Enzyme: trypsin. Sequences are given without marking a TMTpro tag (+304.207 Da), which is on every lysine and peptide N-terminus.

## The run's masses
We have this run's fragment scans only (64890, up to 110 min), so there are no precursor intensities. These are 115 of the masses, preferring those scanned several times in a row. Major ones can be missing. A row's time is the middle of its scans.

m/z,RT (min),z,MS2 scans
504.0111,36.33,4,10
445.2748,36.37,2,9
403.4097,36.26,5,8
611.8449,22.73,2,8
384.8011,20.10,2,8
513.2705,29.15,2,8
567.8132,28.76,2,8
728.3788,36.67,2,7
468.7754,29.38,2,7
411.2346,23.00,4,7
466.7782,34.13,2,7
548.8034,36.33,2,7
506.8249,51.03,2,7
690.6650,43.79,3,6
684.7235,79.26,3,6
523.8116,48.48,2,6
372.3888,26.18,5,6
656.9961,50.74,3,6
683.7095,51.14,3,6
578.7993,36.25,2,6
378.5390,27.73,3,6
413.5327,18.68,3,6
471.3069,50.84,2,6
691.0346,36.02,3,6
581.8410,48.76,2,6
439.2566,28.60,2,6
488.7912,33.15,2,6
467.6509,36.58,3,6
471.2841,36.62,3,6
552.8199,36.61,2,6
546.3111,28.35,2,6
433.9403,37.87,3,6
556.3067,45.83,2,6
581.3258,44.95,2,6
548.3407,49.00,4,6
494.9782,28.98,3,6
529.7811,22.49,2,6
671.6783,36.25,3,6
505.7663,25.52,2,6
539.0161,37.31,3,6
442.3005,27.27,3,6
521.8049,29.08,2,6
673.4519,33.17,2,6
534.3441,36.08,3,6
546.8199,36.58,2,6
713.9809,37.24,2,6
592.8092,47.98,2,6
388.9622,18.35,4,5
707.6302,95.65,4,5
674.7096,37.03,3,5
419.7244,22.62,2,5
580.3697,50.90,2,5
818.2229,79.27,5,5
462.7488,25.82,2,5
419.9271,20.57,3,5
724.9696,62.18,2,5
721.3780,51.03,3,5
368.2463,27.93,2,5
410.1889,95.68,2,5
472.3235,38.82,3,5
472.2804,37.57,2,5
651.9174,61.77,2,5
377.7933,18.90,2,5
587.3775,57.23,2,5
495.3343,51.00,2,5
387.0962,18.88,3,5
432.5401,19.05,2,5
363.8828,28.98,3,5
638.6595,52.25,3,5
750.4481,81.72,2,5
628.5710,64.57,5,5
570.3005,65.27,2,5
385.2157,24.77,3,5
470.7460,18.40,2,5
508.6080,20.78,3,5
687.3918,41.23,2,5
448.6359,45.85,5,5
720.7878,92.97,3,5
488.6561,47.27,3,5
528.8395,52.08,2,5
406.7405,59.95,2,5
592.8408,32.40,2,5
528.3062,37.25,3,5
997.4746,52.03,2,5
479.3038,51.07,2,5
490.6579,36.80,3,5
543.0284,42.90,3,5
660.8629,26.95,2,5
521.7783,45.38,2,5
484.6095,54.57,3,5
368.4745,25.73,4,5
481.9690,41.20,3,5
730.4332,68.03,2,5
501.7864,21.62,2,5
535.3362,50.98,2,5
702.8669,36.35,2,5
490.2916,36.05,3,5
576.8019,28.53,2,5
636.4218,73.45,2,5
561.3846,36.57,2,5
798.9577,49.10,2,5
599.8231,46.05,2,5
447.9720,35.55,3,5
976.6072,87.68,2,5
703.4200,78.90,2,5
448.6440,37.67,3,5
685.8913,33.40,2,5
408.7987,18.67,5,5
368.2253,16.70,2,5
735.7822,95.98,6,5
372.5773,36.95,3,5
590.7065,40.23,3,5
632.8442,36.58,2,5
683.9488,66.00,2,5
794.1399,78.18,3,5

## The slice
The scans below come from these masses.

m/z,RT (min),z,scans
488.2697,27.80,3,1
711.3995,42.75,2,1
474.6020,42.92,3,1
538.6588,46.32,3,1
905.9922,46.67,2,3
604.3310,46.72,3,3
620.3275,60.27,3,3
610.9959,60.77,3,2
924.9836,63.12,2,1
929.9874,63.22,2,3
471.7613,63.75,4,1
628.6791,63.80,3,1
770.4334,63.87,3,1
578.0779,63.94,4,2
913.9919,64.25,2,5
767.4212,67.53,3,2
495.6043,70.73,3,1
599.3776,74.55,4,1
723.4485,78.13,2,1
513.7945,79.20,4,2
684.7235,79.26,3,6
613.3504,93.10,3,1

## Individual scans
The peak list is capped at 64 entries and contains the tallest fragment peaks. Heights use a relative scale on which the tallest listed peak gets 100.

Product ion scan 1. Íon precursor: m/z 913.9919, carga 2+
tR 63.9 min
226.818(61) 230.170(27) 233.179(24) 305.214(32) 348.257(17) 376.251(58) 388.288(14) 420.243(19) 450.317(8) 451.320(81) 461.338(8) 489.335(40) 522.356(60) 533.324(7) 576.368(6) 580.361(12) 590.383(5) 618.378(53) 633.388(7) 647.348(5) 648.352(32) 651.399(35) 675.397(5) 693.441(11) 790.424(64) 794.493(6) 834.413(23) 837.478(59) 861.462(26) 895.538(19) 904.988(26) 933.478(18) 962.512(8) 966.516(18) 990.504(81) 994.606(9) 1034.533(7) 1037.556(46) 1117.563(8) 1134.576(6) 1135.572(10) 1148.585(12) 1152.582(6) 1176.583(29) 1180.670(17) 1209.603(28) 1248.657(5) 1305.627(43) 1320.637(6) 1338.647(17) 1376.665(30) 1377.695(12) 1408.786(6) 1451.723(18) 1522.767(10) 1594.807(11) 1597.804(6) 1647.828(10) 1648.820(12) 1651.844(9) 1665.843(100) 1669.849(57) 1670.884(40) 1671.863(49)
Match: ALEGDAEWEAK (confidence 99%)
Peak assignments: 451.32 y1; 522.36 y2; 651.40 y3; 837.48 y4; 966.52 y5; 1037.56 y6; 1152.58 y7; 1209.60 y8; 1338.65 y9; 1451.72 y10; 376.25 b1; 489.34 b2; 618.38 b3; 675.40 b4; 790.42 b5; 861.46 b6; 990.50 b7; 1176.58 b8; 1305.63 b9; 1376.67 b10; 633.39 y3-H2O; 1134.58 y7-H2O; 1320.64 y9-H2O; 348.26 a1; 461.34 a2; 590.38 a3; 962.51 a7; 1148.59 a8; 904.99 p-H2O++; 305.21 cleaved tag
Probably mixed in: DIDGEVTTLEK, 2+, precursor 914.51. Ions: 533.32 b2; 580.36 y2; 648.35 b3; 693.44 y3; 794.49 y4; 834.41 b5; 895.54 y5; 933.48 b6; 994.61 y6; 1034.53 b7; 1135.57 b8; 1180.67 y8; 1248.66 b9; 1408.79 y10

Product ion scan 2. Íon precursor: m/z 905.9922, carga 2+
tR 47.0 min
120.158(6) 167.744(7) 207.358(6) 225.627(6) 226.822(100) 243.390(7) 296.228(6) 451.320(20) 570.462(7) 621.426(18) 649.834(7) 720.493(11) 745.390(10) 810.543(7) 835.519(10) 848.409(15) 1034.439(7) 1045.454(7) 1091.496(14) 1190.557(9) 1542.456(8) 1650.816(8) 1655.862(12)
Match: GQNEDQN[+0.9840]VGIK (confidence 95%)
Peak assignments: 451.32 y1; 621.43 y3; 720.49 y4; 835.52 y5; 848.41 b5; 1091.50 b7; 1190.56 b8

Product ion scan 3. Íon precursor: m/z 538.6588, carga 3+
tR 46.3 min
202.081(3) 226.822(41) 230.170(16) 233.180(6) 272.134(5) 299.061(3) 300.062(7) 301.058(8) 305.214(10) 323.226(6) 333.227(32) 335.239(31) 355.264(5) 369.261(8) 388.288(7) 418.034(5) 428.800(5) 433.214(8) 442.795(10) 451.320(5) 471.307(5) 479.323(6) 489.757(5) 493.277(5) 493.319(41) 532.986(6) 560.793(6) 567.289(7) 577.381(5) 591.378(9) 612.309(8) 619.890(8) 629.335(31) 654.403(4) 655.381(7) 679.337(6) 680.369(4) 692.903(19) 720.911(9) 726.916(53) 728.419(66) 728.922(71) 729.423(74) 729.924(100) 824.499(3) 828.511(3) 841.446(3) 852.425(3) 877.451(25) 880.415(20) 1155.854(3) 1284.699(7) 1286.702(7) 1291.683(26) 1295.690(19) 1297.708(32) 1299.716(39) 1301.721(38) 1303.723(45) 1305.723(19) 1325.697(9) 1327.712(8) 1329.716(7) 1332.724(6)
Match: KFTPVGSNR (confidence 90%)
Peak assignments: 433.21 y4; 629.34 y6; 877.45 y8; 369.26 b1++; 442.80 b2++; 493.32 b3++; 591.38 b5++; 619.89 b6++; 272.13 y2-NH3; 612.31 y6-NH3; 654.40 b7-H2O++; 532.99 p-NH3+++; 305.21 cleaved tag

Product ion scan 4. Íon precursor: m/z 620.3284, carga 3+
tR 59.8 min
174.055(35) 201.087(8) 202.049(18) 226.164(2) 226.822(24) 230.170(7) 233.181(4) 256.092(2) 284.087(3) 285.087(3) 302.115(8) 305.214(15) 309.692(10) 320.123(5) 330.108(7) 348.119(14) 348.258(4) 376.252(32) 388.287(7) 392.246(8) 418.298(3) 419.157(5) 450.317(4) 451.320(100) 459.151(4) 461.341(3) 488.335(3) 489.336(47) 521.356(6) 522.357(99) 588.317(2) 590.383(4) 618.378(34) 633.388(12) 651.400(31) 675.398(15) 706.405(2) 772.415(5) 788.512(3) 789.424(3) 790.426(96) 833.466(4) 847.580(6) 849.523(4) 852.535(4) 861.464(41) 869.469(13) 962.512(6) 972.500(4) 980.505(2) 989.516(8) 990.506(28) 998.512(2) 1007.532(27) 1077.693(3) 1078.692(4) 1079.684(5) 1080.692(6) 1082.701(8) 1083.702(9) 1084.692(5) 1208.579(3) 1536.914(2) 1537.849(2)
Against scan 1, this peptide measures about 31.99 Da heavier. The peaks in common include scan 1's b3, b4, b5, b6, b7, y1, y2 and y3. Shifted by that mass: that scan's b8 to 1208.58, y4 to 869.47, y5 to 998.51.
Match: ALEGDAEW[+31.9898]EAK (confidence 90%)
Peak assignments: 451.32 y1; 226.16 y1++; 522.36 y2; 651.40 y3; 869.47 y4; 998.51 y5; 376.25 b1; 489.34 b2; 618.38 b3; 675.40 b4; 790.43 b5; 861.46 b6; 990.51 b7; 1208.58 b8; 633.39 y3-H2O; 980.51 y5-H2O; 772.42 b5-H2O; 972.50 b7-H2O; 348.26 a1; 461.34 a2; 590.38 a3; 833.47 a6; 962.51 a7; 201.09 AE internal; 320.12 EW[+31.9898]-CO internal; 330.11 EW[+31.9898]-H2O internal; 348.12 EW[+31.9898] internal; 419.16 AEW[+31.9898] internal; 305.21 cleaved tag

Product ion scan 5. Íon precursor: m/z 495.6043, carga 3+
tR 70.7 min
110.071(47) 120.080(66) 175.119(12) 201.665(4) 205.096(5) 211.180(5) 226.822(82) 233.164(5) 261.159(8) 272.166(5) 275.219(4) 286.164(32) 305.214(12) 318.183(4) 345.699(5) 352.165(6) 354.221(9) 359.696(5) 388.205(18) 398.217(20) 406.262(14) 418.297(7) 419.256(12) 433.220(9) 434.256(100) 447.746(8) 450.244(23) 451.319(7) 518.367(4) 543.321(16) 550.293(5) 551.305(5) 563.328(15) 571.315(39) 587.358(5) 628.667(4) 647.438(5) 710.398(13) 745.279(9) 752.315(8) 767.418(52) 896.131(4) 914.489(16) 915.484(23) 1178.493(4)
Match: EHFGFIFQR (confidence 99%)
Peak assignments: 175.12 y1; 450.24 y3; 563.33 y4; 710.40 y5; 767.42 y6; 914.49 y7; 434.26 b1; 571.32 b2; 286.16 b2++; 359.70 b3++; 388.21 b4++; 433.22 y3-NH3; 406.26 a1; 543.32 a2; 205.10 FG internal; 233.16 FI-CO internal; 261.16 FI internal; 318.18 GFI internal; 352.17 FGF internal; 110.07 imm(H); 120.08 imm(F); 305.21 cleaved tag

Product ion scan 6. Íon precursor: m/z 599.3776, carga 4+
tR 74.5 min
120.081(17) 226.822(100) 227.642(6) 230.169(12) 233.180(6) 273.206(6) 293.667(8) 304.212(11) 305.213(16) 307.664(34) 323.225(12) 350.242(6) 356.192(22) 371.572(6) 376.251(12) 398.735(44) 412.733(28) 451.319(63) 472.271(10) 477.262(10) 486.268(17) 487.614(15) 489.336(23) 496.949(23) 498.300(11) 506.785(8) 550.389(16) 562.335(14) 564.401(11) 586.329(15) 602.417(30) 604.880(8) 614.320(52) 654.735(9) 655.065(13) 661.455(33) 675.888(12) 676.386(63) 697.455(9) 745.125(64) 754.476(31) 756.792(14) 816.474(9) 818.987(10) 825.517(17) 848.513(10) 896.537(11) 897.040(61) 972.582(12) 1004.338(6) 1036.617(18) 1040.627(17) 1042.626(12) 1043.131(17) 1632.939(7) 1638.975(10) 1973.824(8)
Match: ALLPLVEEKADRK (confidence 99%)
Peak assignments: 451.32 y1; 304.21 y2++; 848.51 y9++; 897.04 y10++; 376.25 b1; 489.34 b2; 602.42 b3; 972.58 b12++; 604.88 y5-NH3++; 305.21 cleaved tag
Probably mixed in: DGHPLFAGFVK, 3+, precursor 599.35. Ions: 477.26 b2; 550.39 y2; 614.32 b3; 697.46 y3; 754.48 y4; 825.52 y5

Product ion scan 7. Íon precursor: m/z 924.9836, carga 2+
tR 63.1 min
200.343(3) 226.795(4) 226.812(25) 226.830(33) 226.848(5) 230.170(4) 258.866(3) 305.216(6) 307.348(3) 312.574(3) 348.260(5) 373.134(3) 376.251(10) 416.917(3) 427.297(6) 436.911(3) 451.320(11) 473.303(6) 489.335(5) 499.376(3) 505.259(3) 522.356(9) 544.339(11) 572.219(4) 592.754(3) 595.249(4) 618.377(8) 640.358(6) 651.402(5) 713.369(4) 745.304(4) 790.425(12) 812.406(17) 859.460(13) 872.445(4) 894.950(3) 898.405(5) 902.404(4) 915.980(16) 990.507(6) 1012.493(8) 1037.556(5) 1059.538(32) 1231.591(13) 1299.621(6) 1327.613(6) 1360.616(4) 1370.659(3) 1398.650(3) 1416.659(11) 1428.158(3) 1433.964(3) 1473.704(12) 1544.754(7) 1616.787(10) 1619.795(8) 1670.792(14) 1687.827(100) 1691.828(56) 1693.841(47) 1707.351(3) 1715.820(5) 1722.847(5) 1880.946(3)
Compared with scan 1, this peptide measures about 21.98 Da heavier. The peaks in common include that scan's b1, b2, b3, b5, b7, y1 and y2. Shifted by that mass: that scan's b9 to 1327.61, b10 to 1398.65, y4 to 859.46, y6 to 1059.54, y8 to 1231.59.
Match: ALEGDAEWEAK + a sodium ion in place of a proton (+21.982 Da) (site open) (confidence 90%)
Peak assignments: 451.32 y1; 522.36 y2; 859.46 y4; 1059.54 y6; 1231.59 y8; 1473.70 y10; 376.25 b1; 489.34 b2; 618.38 b3; 790.43 b5; 990.51 b7; 1327.61 b9; 1398.65 b10; 348.26 a1; 1299.62 a9; 1370.66 a10; 915.98 p-H2O++; 373.13 EGDA internal; 305.22 cleaved tag

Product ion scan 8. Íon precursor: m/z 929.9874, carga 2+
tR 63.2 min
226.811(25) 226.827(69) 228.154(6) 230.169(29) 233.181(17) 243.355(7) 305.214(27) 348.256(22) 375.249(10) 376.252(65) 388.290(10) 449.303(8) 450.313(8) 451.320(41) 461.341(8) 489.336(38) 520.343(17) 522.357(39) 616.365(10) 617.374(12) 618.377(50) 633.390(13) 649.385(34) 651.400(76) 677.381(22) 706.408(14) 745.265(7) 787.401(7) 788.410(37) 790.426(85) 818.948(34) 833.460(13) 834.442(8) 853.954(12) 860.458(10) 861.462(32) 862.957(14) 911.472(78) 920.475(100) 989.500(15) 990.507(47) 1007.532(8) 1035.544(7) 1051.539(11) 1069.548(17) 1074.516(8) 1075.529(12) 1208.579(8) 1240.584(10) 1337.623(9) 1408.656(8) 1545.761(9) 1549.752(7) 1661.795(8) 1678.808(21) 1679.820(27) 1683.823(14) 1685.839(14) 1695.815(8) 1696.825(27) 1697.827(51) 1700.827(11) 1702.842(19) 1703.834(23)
The same neutral mass as scan 4, in a different charge state, but 3 min later. Recurring here: scan 4's b3, b5, b6, b7, b8, y1, y2 and y3.
Match: ALEGDAEW[+31.9898]EAK (confidence 90%)
Peak assignments: 451.32 y1; 522.36 y2; 651.40 y3; 1069.55 y6; 376.25 b1; 489.34 b2; 618.38 b3; 790.43 b5; 861.46 b6; 990.51 b7; 1208.58 b8; 1337.62 b9; 1408.66 b10; 633.39 y3-H2O; 1051.54 y6-H2O; 348.26 a1; 461.34 a2; 305.21 cleaved tag

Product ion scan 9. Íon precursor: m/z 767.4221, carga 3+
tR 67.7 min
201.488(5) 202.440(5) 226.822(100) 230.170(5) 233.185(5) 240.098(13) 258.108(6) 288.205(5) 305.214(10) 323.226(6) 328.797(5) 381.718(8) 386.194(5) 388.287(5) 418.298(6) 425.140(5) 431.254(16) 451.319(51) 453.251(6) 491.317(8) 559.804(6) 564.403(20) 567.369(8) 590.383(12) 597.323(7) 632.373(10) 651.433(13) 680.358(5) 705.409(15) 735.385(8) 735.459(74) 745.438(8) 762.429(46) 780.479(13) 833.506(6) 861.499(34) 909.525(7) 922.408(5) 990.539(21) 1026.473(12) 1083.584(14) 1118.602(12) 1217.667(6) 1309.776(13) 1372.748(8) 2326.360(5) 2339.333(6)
Match: SVVDGVEQVSSEESIK (confidence 99%)
Peak assignments: 451.32 y1; 564.40 y2; 651.43 y3; 780.48 y4; 909.53 y5; 1083.58 y7; 491.32 b2; 590.38 b3; 705.41 b4; 762.43 b5; 861.50 b6; 990.54 b7; 1118.60 b8; 1217.67 b9; 833.51 a6; 240.10 EQ-H2O internal; 258.11 EQ internal; 305.21 cleaved tag

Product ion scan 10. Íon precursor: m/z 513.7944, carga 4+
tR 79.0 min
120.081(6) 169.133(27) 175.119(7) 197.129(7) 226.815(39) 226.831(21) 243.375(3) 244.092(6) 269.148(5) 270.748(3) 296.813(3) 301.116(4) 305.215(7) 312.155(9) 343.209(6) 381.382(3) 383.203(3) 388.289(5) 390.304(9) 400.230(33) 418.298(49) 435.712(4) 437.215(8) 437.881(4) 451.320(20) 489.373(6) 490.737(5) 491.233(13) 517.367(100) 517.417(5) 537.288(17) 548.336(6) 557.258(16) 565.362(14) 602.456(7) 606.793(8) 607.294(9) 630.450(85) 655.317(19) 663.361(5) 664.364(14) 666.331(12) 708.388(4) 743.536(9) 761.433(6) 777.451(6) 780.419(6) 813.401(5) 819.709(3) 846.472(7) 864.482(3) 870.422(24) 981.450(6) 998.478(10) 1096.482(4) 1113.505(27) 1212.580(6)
Match: LVILPVDQGFEHGPAR (confidence 99%)
Peak assignments: 175.12 y1; 343.21 y3; 400.23 y4; 537.29 y5; 269.15 y5++; 666.33 y6; 813.40 y7; 870.42 y8; 435.71 y8++; 998.48 y9; 1113.51 y10; 557.26 y10++; 1212.58 y11; 606.79 y11++; 655.32 y12++; 437.22 y12+++; 418.30 b1; 517.37 b2; 630.45 b3; 743.54 b4; 383.20 y4-NH3; 981.45 y9-NH3; 490.74 y9-H2O++; 491.23 y9-NH3++; 1096.48 y10-NH3; 846.47 b13-H2O++; 390.30 a1; 489.37 a2; 602.46 a3; 169.13 PV-CO internal; 197.13 PV internal; 244.09 DQ internal; 301.12 DQG internal; 312.16 PVD internal; 120.08 imm(F); 305.22 cleaved tag; 607.29 y11++ isotope

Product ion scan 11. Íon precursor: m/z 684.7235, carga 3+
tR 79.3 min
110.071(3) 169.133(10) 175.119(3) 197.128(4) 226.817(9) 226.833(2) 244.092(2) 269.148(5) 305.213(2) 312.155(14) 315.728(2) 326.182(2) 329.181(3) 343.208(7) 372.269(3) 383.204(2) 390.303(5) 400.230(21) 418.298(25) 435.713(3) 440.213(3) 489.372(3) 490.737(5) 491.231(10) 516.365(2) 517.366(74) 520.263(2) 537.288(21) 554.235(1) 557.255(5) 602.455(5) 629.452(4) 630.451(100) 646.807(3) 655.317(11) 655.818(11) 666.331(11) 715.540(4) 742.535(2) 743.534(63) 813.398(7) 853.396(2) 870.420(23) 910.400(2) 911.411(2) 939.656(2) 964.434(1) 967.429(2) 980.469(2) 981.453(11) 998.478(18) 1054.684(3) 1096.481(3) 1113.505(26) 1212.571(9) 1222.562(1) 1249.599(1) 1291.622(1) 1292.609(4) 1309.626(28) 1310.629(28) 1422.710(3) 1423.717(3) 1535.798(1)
Same neutral mass as scan 10, in a different charge state and at about the same time. Shared peaks include scan 10's y7, y8, y8++, y9, y10, y10++, y11 and y12++.
Match: LVILPVDQGFEHGPAR (confidence 99%)
Peak assignments: 175.12 y1; 343.21 y3; 400.23 y4; 537.29 y5; 269.15 y5++; 666.33 y6; 813.40 y7; 870.42 y8; 435.71 y8++; 998.48 y9; 1113.51 y10; 557.26 y10++; 1212.57 y11; 1309.63 y12; 655.32 y12++; 1422.71 y13; 1535.80 y14; 418.30 b1; 517.37 b2; 630.45 b3; 743.53 b4; 939.66 b6; 1054.68 b7; 326.18 y3-NH3; 383.20 y4-NH3; 520.26 y5-NH3; 853.40 y8-NH3; 980.47 y9-H2O; 981.45 y9-NH3; 490.74 y9-H2O++; 491.23 y9-NH3++; 1096.48 y10-NH3; 1291.62 y12-H2O; 1292.61 y12-NH3; 646.81 y12-NH3++; 390.30 a1; 489.37 a2; 602.46 a3; 715.54 a4; 169.13 PV-CO internal; 197.13 PV internal; 244.09 DQ internal; 312.16 PVD internal; 440.21 PVDQ internal; 110.07 imm(H); 305.21 cleaved tag; 655.82 y12++ isotope; 1310.63 y12 isotope; 1423.72 y13 isotope

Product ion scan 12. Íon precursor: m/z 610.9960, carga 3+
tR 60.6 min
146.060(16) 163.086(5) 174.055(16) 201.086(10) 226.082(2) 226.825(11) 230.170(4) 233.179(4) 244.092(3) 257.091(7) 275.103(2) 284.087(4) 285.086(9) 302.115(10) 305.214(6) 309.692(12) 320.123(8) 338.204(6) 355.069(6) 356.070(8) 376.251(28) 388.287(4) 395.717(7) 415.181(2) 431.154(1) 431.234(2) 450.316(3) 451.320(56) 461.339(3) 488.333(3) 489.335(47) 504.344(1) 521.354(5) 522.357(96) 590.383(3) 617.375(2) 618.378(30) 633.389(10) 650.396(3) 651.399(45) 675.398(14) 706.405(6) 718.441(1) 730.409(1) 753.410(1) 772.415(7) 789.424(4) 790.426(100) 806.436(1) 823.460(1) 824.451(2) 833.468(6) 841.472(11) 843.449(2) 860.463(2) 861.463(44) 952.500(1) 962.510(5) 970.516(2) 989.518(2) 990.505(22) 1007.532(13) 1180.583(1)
Compared with scan 1, this peptide measures about 4.00 Da heavier. Recurring here: scan 1's b3, b4, b5, b6, b7, y1, y2 and y3. Shifted by that mass: scan 1's b8 to 1180.58, y4 to 841.47, y5 to 970.52.
Match: ALEGDAEW[+3.9949]EAK (confidence 90%)
Peak assignments: 451.32 y1; 522.36 y2; 651.40 y3; 841.47 y4; 970.52 y5; 376.25 b1; 489.34 b2; 618.38 b3; 675.40 b4; 790.43 b5; 861.46 b6; 990.51 b7; 1180.58 b8; 504.34 y2-H2O; 633.39 y3-H2O; 823.46 y4-H2O; 824.45 y4-NH3; 952.50 y5-H2O; 772.42 b5-H2O; 843.45 b6-H2O; 461.34 a2; 590.38 a3; 833.47 a6; 962.51 a7; 201.09 AE internal; 244.09 GDA internal; 302.12 EW[+3.9949]-H2O internal; 320.12 EW[+3.9949] internal; 415.18 LEGD internal; 305.21 cleaved tag

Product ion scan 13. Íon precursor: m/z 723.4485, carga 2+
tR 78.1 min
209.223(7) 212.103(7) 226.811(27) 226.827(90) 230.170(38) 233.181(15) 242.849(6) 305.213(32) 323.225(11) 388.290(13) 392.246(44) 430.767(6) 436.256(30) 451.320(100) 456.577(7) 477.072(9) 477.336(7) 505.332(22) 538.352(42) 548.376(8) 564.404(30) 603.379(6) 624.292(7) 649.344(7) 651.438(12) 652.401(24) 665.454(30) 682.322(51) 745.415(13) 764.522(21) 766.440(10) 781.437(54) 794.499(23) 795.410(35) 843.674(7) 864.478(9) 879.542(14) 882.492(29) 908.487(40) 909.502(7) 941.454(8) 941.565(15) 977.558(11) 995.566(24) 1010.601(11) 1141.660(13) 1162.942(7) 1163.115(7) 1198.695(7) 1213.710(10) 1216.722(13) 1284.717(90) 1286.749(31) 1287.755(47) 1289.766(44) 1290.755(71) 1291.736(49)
Match: SIFETLK (confidence 85%); alternatively SLFETLK (confidence 5%)
The sequence fits with Ile and with Leu.
Peak assignments (top candidate): 451.32 y1; 564.40 y2; 665.45 y3; 794.50 y4; 941.57 y5; 392.25 b1; 505.33 b2; 652.40 b3; 781.44 b4; 882.49 b5; 995.57 b6; 864.48 b5-H2O; 977.56 b6-H2O; 477.34 a2; 305.21 cleaved tag
Probably mixed in: MMDLISK, 2+, precursor 723.42. Ions: 538.35 y2; 651.44 y3; 682.32 b3; 764.52 y4; 795.41 b4; 908.49 b5

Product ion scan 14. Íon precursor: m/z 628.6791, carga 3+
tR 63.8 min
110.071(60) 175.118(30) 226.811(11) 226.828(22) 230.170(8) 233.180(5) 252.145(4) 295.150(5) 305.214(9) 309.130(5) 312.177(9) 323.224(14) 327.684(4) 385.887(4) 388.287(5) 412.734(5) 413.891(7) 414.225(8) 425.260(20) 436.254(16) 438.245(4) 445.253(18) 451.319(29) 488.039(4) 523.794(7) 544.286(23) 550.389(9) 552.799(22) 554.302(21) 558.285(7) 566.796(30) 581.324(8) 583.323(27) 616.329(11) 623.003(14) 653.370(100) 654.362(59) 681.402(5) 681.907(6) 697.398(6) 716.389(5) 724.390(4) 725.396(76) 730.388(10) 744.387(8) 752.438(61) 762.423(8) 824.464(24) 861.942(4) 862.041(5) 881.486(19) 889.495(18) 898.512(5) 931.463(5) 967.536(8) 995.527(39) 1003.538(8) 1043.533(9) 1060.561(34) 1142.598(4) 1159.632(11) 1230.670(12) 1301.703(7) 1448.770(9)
Match: MFAAVGNHVVELHR (confidence 99%)
Peak assignments: 175.12 y1; 312.18 y2; 425.26 y3; 554.30 y4; 653.37 y5; 752.44 y6; 889.50 y7; 445.25 y7++; 1003.54 y8; 1060.56 y9; 1159.63 y10; 1230.67 y11; 1301.70 y12; 1448.77 y13; 436.25 b1; 583.32 b2; 654.36 b3; 725.40 b4; 824.46 b5; 881.49 b6; 995.53 b7; 566.80 b8++; 616.33 b9++; 730.39 b11++; 295.15 y2-NH3; 1043.53 y9-NH3; 1142.60 y10-NH3; 558.29 b8-NH3++; 697.40 a4; 967.54 a7; 623.00 p-NH3+++; 309.13 GNH internal; 110.07 imm(H); 305.21 cleaved tag

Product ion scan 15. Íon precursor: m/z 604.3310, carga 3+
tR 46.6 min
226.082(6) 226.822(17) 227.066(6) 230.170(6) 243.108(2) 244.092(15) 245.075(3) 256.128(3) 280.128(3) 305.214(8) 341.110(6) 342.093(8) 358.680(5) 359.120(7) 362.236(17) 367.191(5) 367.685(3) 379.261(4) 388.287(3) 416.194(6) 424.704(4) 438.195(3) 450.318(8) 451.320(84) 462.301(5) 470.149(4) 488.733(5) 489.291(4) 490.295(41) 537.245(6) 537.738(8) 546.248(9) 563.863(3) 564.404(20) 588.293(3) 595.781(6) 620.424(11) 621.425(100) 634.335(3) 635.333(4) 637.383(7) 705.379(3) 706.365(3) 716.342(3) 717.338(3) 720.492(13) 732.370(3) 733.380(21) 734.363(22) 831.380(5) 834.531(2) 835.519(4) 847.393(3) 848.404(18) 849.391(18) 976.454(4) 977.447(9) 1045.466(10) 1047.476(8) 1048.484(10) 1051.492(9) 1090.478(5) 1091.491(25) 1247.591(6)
Same neutral mass as scan 2, in a different charge state and at about the same time. A modification may sit on another residue here, which would move the fragments between the two sites. The peaks in common include scan 2's b7, y1, y3 and y4.
Match: GQN[+0.9840]EDQNVGIK (confidence 65%); alternatively GQNEDQN[+0.9840]VGIK (confidence 25%); alternatively GQNEDQ[+0.9840]NVGIK (confidence 5%)
These differ only in where the modification sits.
Peak assignments (top candidate): 451.32 y1; 564.40 y2; 621.43 y3; 720.49 y4; 834.53 y5; 362.24 b1; 490.30 b2; 734.36 b4; 849.39 b5; 977.45 b6; 1091.49 b7; 1247.59 b9; 588.29 b3-NH3; 717.34 b4-NH3; 831.38 b5-H2O; 462.30 a2; 706.37 a4; 227.07 N[+0.9840]E-H2O internal; 243.11 QN internal; 244.09 QN[+0.9840] internal; 245.08 N[+0.9840]E internal; 305.21 cleaved tag

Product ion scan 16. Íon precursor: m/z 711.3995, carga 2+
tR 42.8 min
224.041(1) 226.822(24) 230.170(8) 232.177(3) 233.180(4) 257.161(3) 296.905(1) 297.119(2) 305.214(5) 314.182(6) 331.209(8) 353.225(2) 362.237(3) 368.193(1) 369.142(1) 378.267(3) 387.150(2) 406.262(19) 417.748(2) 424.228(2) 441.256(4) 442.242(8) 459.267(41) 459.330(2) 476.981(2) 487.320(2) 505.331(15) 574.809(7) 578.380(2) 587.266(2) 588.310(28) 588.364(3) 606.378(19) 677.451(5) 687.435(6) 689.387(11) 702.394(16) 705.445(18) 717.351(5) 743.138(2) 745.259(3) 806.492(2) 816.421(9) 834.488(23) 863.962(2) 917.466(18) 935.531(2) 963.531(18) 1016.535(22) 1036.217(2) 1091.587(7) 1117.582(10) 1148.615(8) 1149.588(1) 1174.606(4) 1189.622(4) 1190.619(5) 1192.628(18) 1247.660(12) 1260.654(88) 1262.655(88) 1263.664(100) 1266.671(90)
Match: TVTVEEQGVR (confidence 99%)
Peak assignments: 331.21 y3; 459.27 y4; 588.31 y5; 717.35 y6; 816.42 y7; 917.47 y8; 1016.54 y9; 406.26 b1; 505.33 b2; 606.38 b3; 705.45 b4; 834.49 b5; 963.53 b6; 1091.59 b7; 1148.62 b8; 257.16 y2-NH3; 314.18 y3-NH3; 441.26 y4-H2O; 442.24 y4-NH3; 487.32 b2-H2O; 588.36 b3-H2O; 687.44 b4-H2O; 378.27 a1; 578.38 a3; 677.45 a4; 806.49 a5; 935.53 a6; 702.39 p-H2O++; 369.14 EEQ-H2O internal; 387.15 EEQ internal; 305.21 cleaved tag

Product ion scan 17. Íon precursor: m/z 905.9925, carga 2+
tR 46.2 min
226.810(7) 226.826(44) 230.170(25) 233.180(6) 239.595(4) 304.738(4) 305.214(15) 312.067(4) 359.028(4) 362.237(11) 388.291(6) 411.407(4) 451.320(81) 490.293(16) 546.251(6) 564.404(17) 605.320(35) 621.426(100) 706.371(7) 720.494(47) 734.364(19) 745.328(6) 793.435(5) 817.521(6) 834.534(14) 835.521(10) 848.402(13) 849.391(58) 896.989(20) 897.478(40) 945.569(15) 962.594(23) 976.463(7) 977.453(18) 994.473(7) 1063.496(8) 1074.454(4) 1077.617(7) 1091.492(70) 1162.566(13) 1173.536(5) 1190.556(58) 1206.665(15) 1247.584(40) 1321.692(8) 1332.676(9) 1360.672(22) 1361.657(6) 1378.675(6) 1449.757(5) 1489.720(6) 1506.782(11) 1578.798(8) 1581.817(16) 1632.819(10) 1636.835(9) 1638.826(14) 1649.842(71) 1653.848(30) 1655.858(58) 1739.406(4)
The same precursor as scan 2. A modification may sit on another residue here, which would move the fragments between the two sites. Recurring here: scan 2's b7, b8, y1, y3 and y4.
Match: GQN[+0.9840]EDQNVGIK (confidence 99%)
Peak assignments: 451.32 y1; 564.40 y2; 621.43 y3; 720.49 y4; 834.53 y5; 962.59 y6; 1077.62 y7; 1206.67 y8; 1321.69 y9; 1449.76 y10; 362.24 b1; 490.29 b2; 605.32 b3; 734.36 b4; 849.39 b5; 977.45 b6; 1091.49 b7; 1190.56 b8; 1247.58 b9; 1360.67 b10; 945.57 y6-NH3; 1173.54 b8-NH3; 706.37 a4; 1063.50 a7; 1162.57 a8; 1332.68 a10; 896.99 p-H2O++; 897.48 p-NH3++; 305.21 cleaved tag

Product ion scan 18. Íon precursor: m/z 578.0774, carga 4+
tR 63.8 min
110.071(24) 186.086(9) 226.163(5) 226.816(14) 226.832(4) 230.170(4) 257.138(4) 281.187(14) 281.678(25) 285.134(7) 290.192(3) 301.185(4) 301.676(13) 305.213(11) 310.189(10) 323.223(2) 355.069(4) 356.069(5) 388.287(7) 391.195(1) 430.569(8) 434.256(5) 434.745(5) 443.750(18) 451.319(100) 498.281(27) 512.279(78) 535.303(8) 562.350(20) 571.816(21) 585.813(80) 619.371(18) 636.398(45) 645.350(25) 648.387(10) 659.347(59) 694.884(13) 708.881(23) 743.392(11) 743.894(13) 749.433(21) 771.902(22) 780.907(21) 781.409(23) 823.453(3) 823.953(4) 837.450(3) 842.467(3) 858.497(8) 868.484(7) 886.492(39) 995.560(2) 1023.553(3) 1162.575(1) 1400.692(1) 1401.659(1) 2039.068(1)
Match: ETITHHFFVSGIGQK (confidence 99%)
Peak assignments: 451.32 y1; 226.16 y1++; 290.19 y2++; 636.40 y3; 434.26 b1; 535.30 b2; 648.39 b3; 749.43 b4; 886.49 b5; 443.75 b5++; 1023.55 b6; 512.28 b6++; 585.81 b7++; 659.35 b8++; 708.88 b9++; 780.91 b11++; 837.45 b12++; 562.35 y2-NH3; 281.68 y2-NH3++; 619.37 y3-NH3; 310.19 y3-NH3++; 868.48 b5-H2O; 434.75 b5-H2O++; 743.39 b10-H2O++; 771.90 b11-H2O++; 858.50 a5; 995.56 a6; 186.09 GQ internal; 257.14 HF-CO internal; 285.13 HF internal; 391.20 FVSG internal; 110.07 imm(H); 305.21 cleaved tag; 743.89 b10-H2O++ isotope; 781.41 b11++ isotope

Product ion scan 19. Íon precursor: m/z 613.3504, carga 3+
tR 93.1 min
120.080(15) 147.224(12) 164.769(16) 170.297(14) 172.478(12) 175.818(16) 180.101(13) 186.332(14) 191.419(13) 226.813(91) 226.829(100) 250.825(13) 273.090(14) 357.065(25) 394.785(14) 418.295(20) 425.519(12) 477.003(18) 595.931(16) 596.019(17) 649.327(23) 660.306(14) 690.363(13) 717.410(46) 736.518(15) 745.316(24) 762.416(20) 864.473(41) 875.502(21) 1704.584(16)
Match: ISPDFVLLEFTRP (confidence 99%)
Peak assignments: 649.33 y5; 762.42 y6; 875.50 y7; 418.30 b1; 717.41 b4; 864.47 b5; 120.08 imm(F)

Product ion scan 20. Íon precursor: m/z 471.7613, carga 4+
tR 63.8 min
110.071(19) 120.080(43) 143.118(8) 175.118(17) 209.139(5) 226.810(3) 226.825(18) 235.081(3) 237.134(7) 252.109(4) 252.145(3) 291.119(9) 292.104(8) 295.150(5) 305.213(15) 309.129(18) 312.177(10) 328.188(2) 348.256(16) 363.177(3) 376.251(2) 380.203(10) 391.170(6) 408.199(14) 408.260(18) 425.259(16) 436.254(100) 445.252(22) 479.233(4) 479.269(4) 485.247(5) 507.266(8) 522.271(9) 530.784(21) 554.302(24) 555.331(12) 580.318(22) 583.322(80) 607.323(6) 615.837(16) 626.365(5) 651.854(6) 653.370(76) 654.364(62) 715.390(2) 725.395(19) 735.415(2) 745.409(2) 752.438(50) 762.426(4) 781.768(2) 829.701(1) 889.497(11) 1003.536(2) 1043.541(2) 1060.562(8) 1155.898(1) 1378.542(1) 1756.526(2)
Same neutral mass as scan 14, at another charge and at about the same time. The peaks in common include that scan's y3, y4, y5, y6, y7, y7++, y8 and y9.
Match: MFAAVGNHVVELHR (confidence 99%)
Peak assignments: 175.12 y1; 312.18 y2; 425.26 y3; 554.30 y4; 653.37 y5; 752.44 y6; 889.50 y7; 445.25 y7++; 1003.54 y8; 1060.56 y9; 530.78 y9++; 580.32 y10++; 615.84 y11++; 436.25 b1; 583.32 b2; 654.36 b3; 725.40 b4; 295.15 y2-NH3; 735.42 y6-NH3; 1043.54 y9-NH3; 522.27 y9-NH3++; 607.32 b9-H2O++; 408.26 a1; 555.33 a2; 626.37 a3; 209.14 HV-CO internal; 237.13 HV internal; 252.11 NH internal; 309.13 GNH internal; 328.19 VVE internal; 408.20 VGNH internal; 110.07 imm(H); 120.08 imm(F); 305.21 cleaved tag

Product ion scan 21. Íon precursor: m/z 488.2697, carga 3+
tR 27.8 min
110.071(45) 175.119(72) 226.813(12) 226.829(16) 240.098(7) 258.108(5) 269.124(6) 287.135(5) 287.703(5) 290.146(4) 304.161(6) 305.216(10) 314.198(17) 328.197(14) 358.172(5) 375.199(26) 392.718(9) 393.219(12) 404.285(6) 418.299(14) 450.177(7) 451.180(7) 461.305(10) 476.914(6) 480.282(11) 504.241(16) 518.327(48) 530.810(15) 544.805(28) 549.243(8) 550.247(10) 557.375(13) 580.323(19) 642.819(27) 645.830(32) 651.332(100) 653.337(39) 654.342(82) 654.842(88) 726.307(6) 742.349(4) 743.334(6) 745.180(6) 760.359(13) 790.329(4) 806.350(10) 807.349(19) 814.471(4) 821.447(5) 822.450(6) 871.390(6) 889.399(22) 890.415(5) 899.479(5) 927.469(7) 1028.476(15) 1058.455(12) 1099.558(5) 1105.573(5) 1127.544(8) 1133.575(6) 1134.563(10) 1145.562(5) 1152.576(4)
Match: LREQQEAER (confidence 99%)
Peak assignments: 175.12 y1; 304.16 y2; 375.20 y3; 504.24 y4; 760.36 y6; 889.40 y7; 418.30 b1; 287.70 b2++; 480.28 b5++; 544.81 b6++; 580.32 b7++; 287.14 y2-NH3; 358.17 y3-NH3; 742.35 y6-H2O; 743.33 y6-NH3; 871.39 y7-H2O; 1028.48 y8-NH3; 557.38 b2-NH3; 814.47 b4-NH3; 305.22 cleaved tag

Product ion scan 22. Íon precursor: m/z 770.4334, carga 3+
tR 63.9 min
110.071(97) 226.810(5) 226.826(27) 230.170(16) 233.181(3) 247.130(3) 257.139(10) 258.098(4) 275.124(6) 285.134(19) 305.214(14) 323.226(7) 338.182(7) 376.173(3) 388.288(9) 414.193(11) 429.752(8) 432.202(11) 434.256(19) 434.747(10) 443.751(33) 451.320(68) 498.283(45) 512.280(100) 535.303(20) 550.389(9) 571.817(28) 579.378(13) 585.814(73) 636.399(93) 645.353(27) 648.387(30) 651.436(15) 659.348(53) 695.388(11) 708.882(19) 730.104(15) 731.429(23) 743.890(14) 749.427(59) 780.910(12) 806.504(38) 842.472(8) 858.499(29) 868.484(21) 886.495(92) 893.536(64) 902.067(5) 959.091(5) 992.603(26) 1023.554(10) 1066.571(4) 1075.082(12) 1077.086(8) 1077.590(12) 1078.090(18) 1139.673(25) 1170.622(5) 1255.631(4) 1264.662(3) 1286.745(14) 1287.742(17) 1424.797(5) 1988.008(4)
Same neutral mass as scan 18, at another charge and at about the same time. Recurring here: that scan's b6, b6++, b7++, b8++, b9++, b11++, y1 and y3.
Match: ETITHHFFVSGIGQK (confidence 99%)
Peak assignments: 451.32 y1; 579.38 y2; 636.40 y3; 806.50 y5; 893.54 y6; 992.60 y7; 1139.67 y8; 1286.75 y9; 434.26 b1; 535.30 b2; 648.39 b3; 886.50 b5; 443.75 b5++; 1023.55 b6; 512.28 b6++; 1170.62 b7; 585.81 b7++; 659.35 b8++; 708.88 b9++; 780.91 b11++; 731.43 b4-H2O; 868.48 b5-H2O; 434.75 b5-H2O++; 858.50 a5; 247.13 HH-CO internal; 257.14 HF-CO internal; 275.12 HH internal; 285.13 HF internal; 376.17 THH internal; 432.20 HFF internal; 110.07 imm(H); 305.21 cleaved tag; 1287.74 y9 isotope

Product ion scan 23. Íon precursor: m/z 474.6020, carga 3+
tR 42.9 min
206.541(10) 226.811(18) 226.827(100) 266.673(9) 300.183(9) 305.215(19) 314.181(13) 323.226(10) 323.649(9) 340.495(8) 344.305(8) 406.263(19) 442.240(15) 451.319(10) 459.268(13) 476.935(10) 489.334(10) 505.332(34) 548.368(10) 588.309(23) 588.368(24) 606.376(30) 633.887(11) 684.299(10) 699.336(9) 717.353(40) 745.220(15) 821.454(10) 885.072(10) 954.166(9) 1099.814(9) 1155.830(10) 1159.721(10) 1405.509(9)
Same neutral mass as scan 16, in a different charge state and at about the same time. Recurring here: scan 16's b1, b2, b3, y4, y5 and y6.
Match: TVTVEEQGVR (confidence 99%)
Peak assignments: 459.27 y4; 588.31 y5; 717.35 y6; 406.26 b1; 505.33 b2; 606.38 b3; 314.18 y3-NH3; 442.24 y4-NH3; 699.34 y6-H2O; 588.37 b3-H2O; 305.22 cleaved tag

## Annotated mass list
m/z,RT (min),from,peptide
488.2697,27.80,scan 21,LREQQEAER
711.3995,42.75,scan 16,TVTVEEQGVR
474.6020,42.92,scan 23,TVTVEEQGVR
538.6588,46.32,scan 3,KFTPVGSNR
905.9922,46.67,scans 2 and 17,GQN[+0.9840]EDQNVGIK
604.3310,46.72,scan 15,GQN[+0.9840]EDQNVGIK (site uncertain)
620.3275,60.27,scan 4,ALEGDAEW[+31.9898]EAK
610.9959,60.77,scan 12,ALEGDAEW[+3.9949]EAK
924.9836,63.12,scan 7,ALEGDAEWEAK with a sodium ion in place of a proton (+21.982 Da); the site is not settled
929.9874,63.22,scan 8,ALEGDAEW[+31.9898]EAK
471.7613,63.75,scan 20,MFAAVGNHVVELHR
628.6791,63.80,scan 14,MFAAVGNHVVELHR
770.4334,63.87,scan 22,ETITHHFFVSGIGQK
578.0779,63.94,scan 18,ETITHHFFVSGIGQK
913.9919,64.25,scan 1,ALEGDAEWEAK
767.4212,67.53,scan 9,SVVDGVEQVSSEESIK
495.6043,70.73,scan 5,EHFGFIFQR
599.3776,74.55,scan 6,ALLPLVEEKADRK
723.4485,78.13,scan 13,SIFETLK
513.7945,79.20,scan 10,LVILPVDQGFEHGPAR
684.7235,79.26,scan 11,LVILPVDQGFEHGPAR
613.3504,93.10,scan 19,ISPDFVLLEFTRP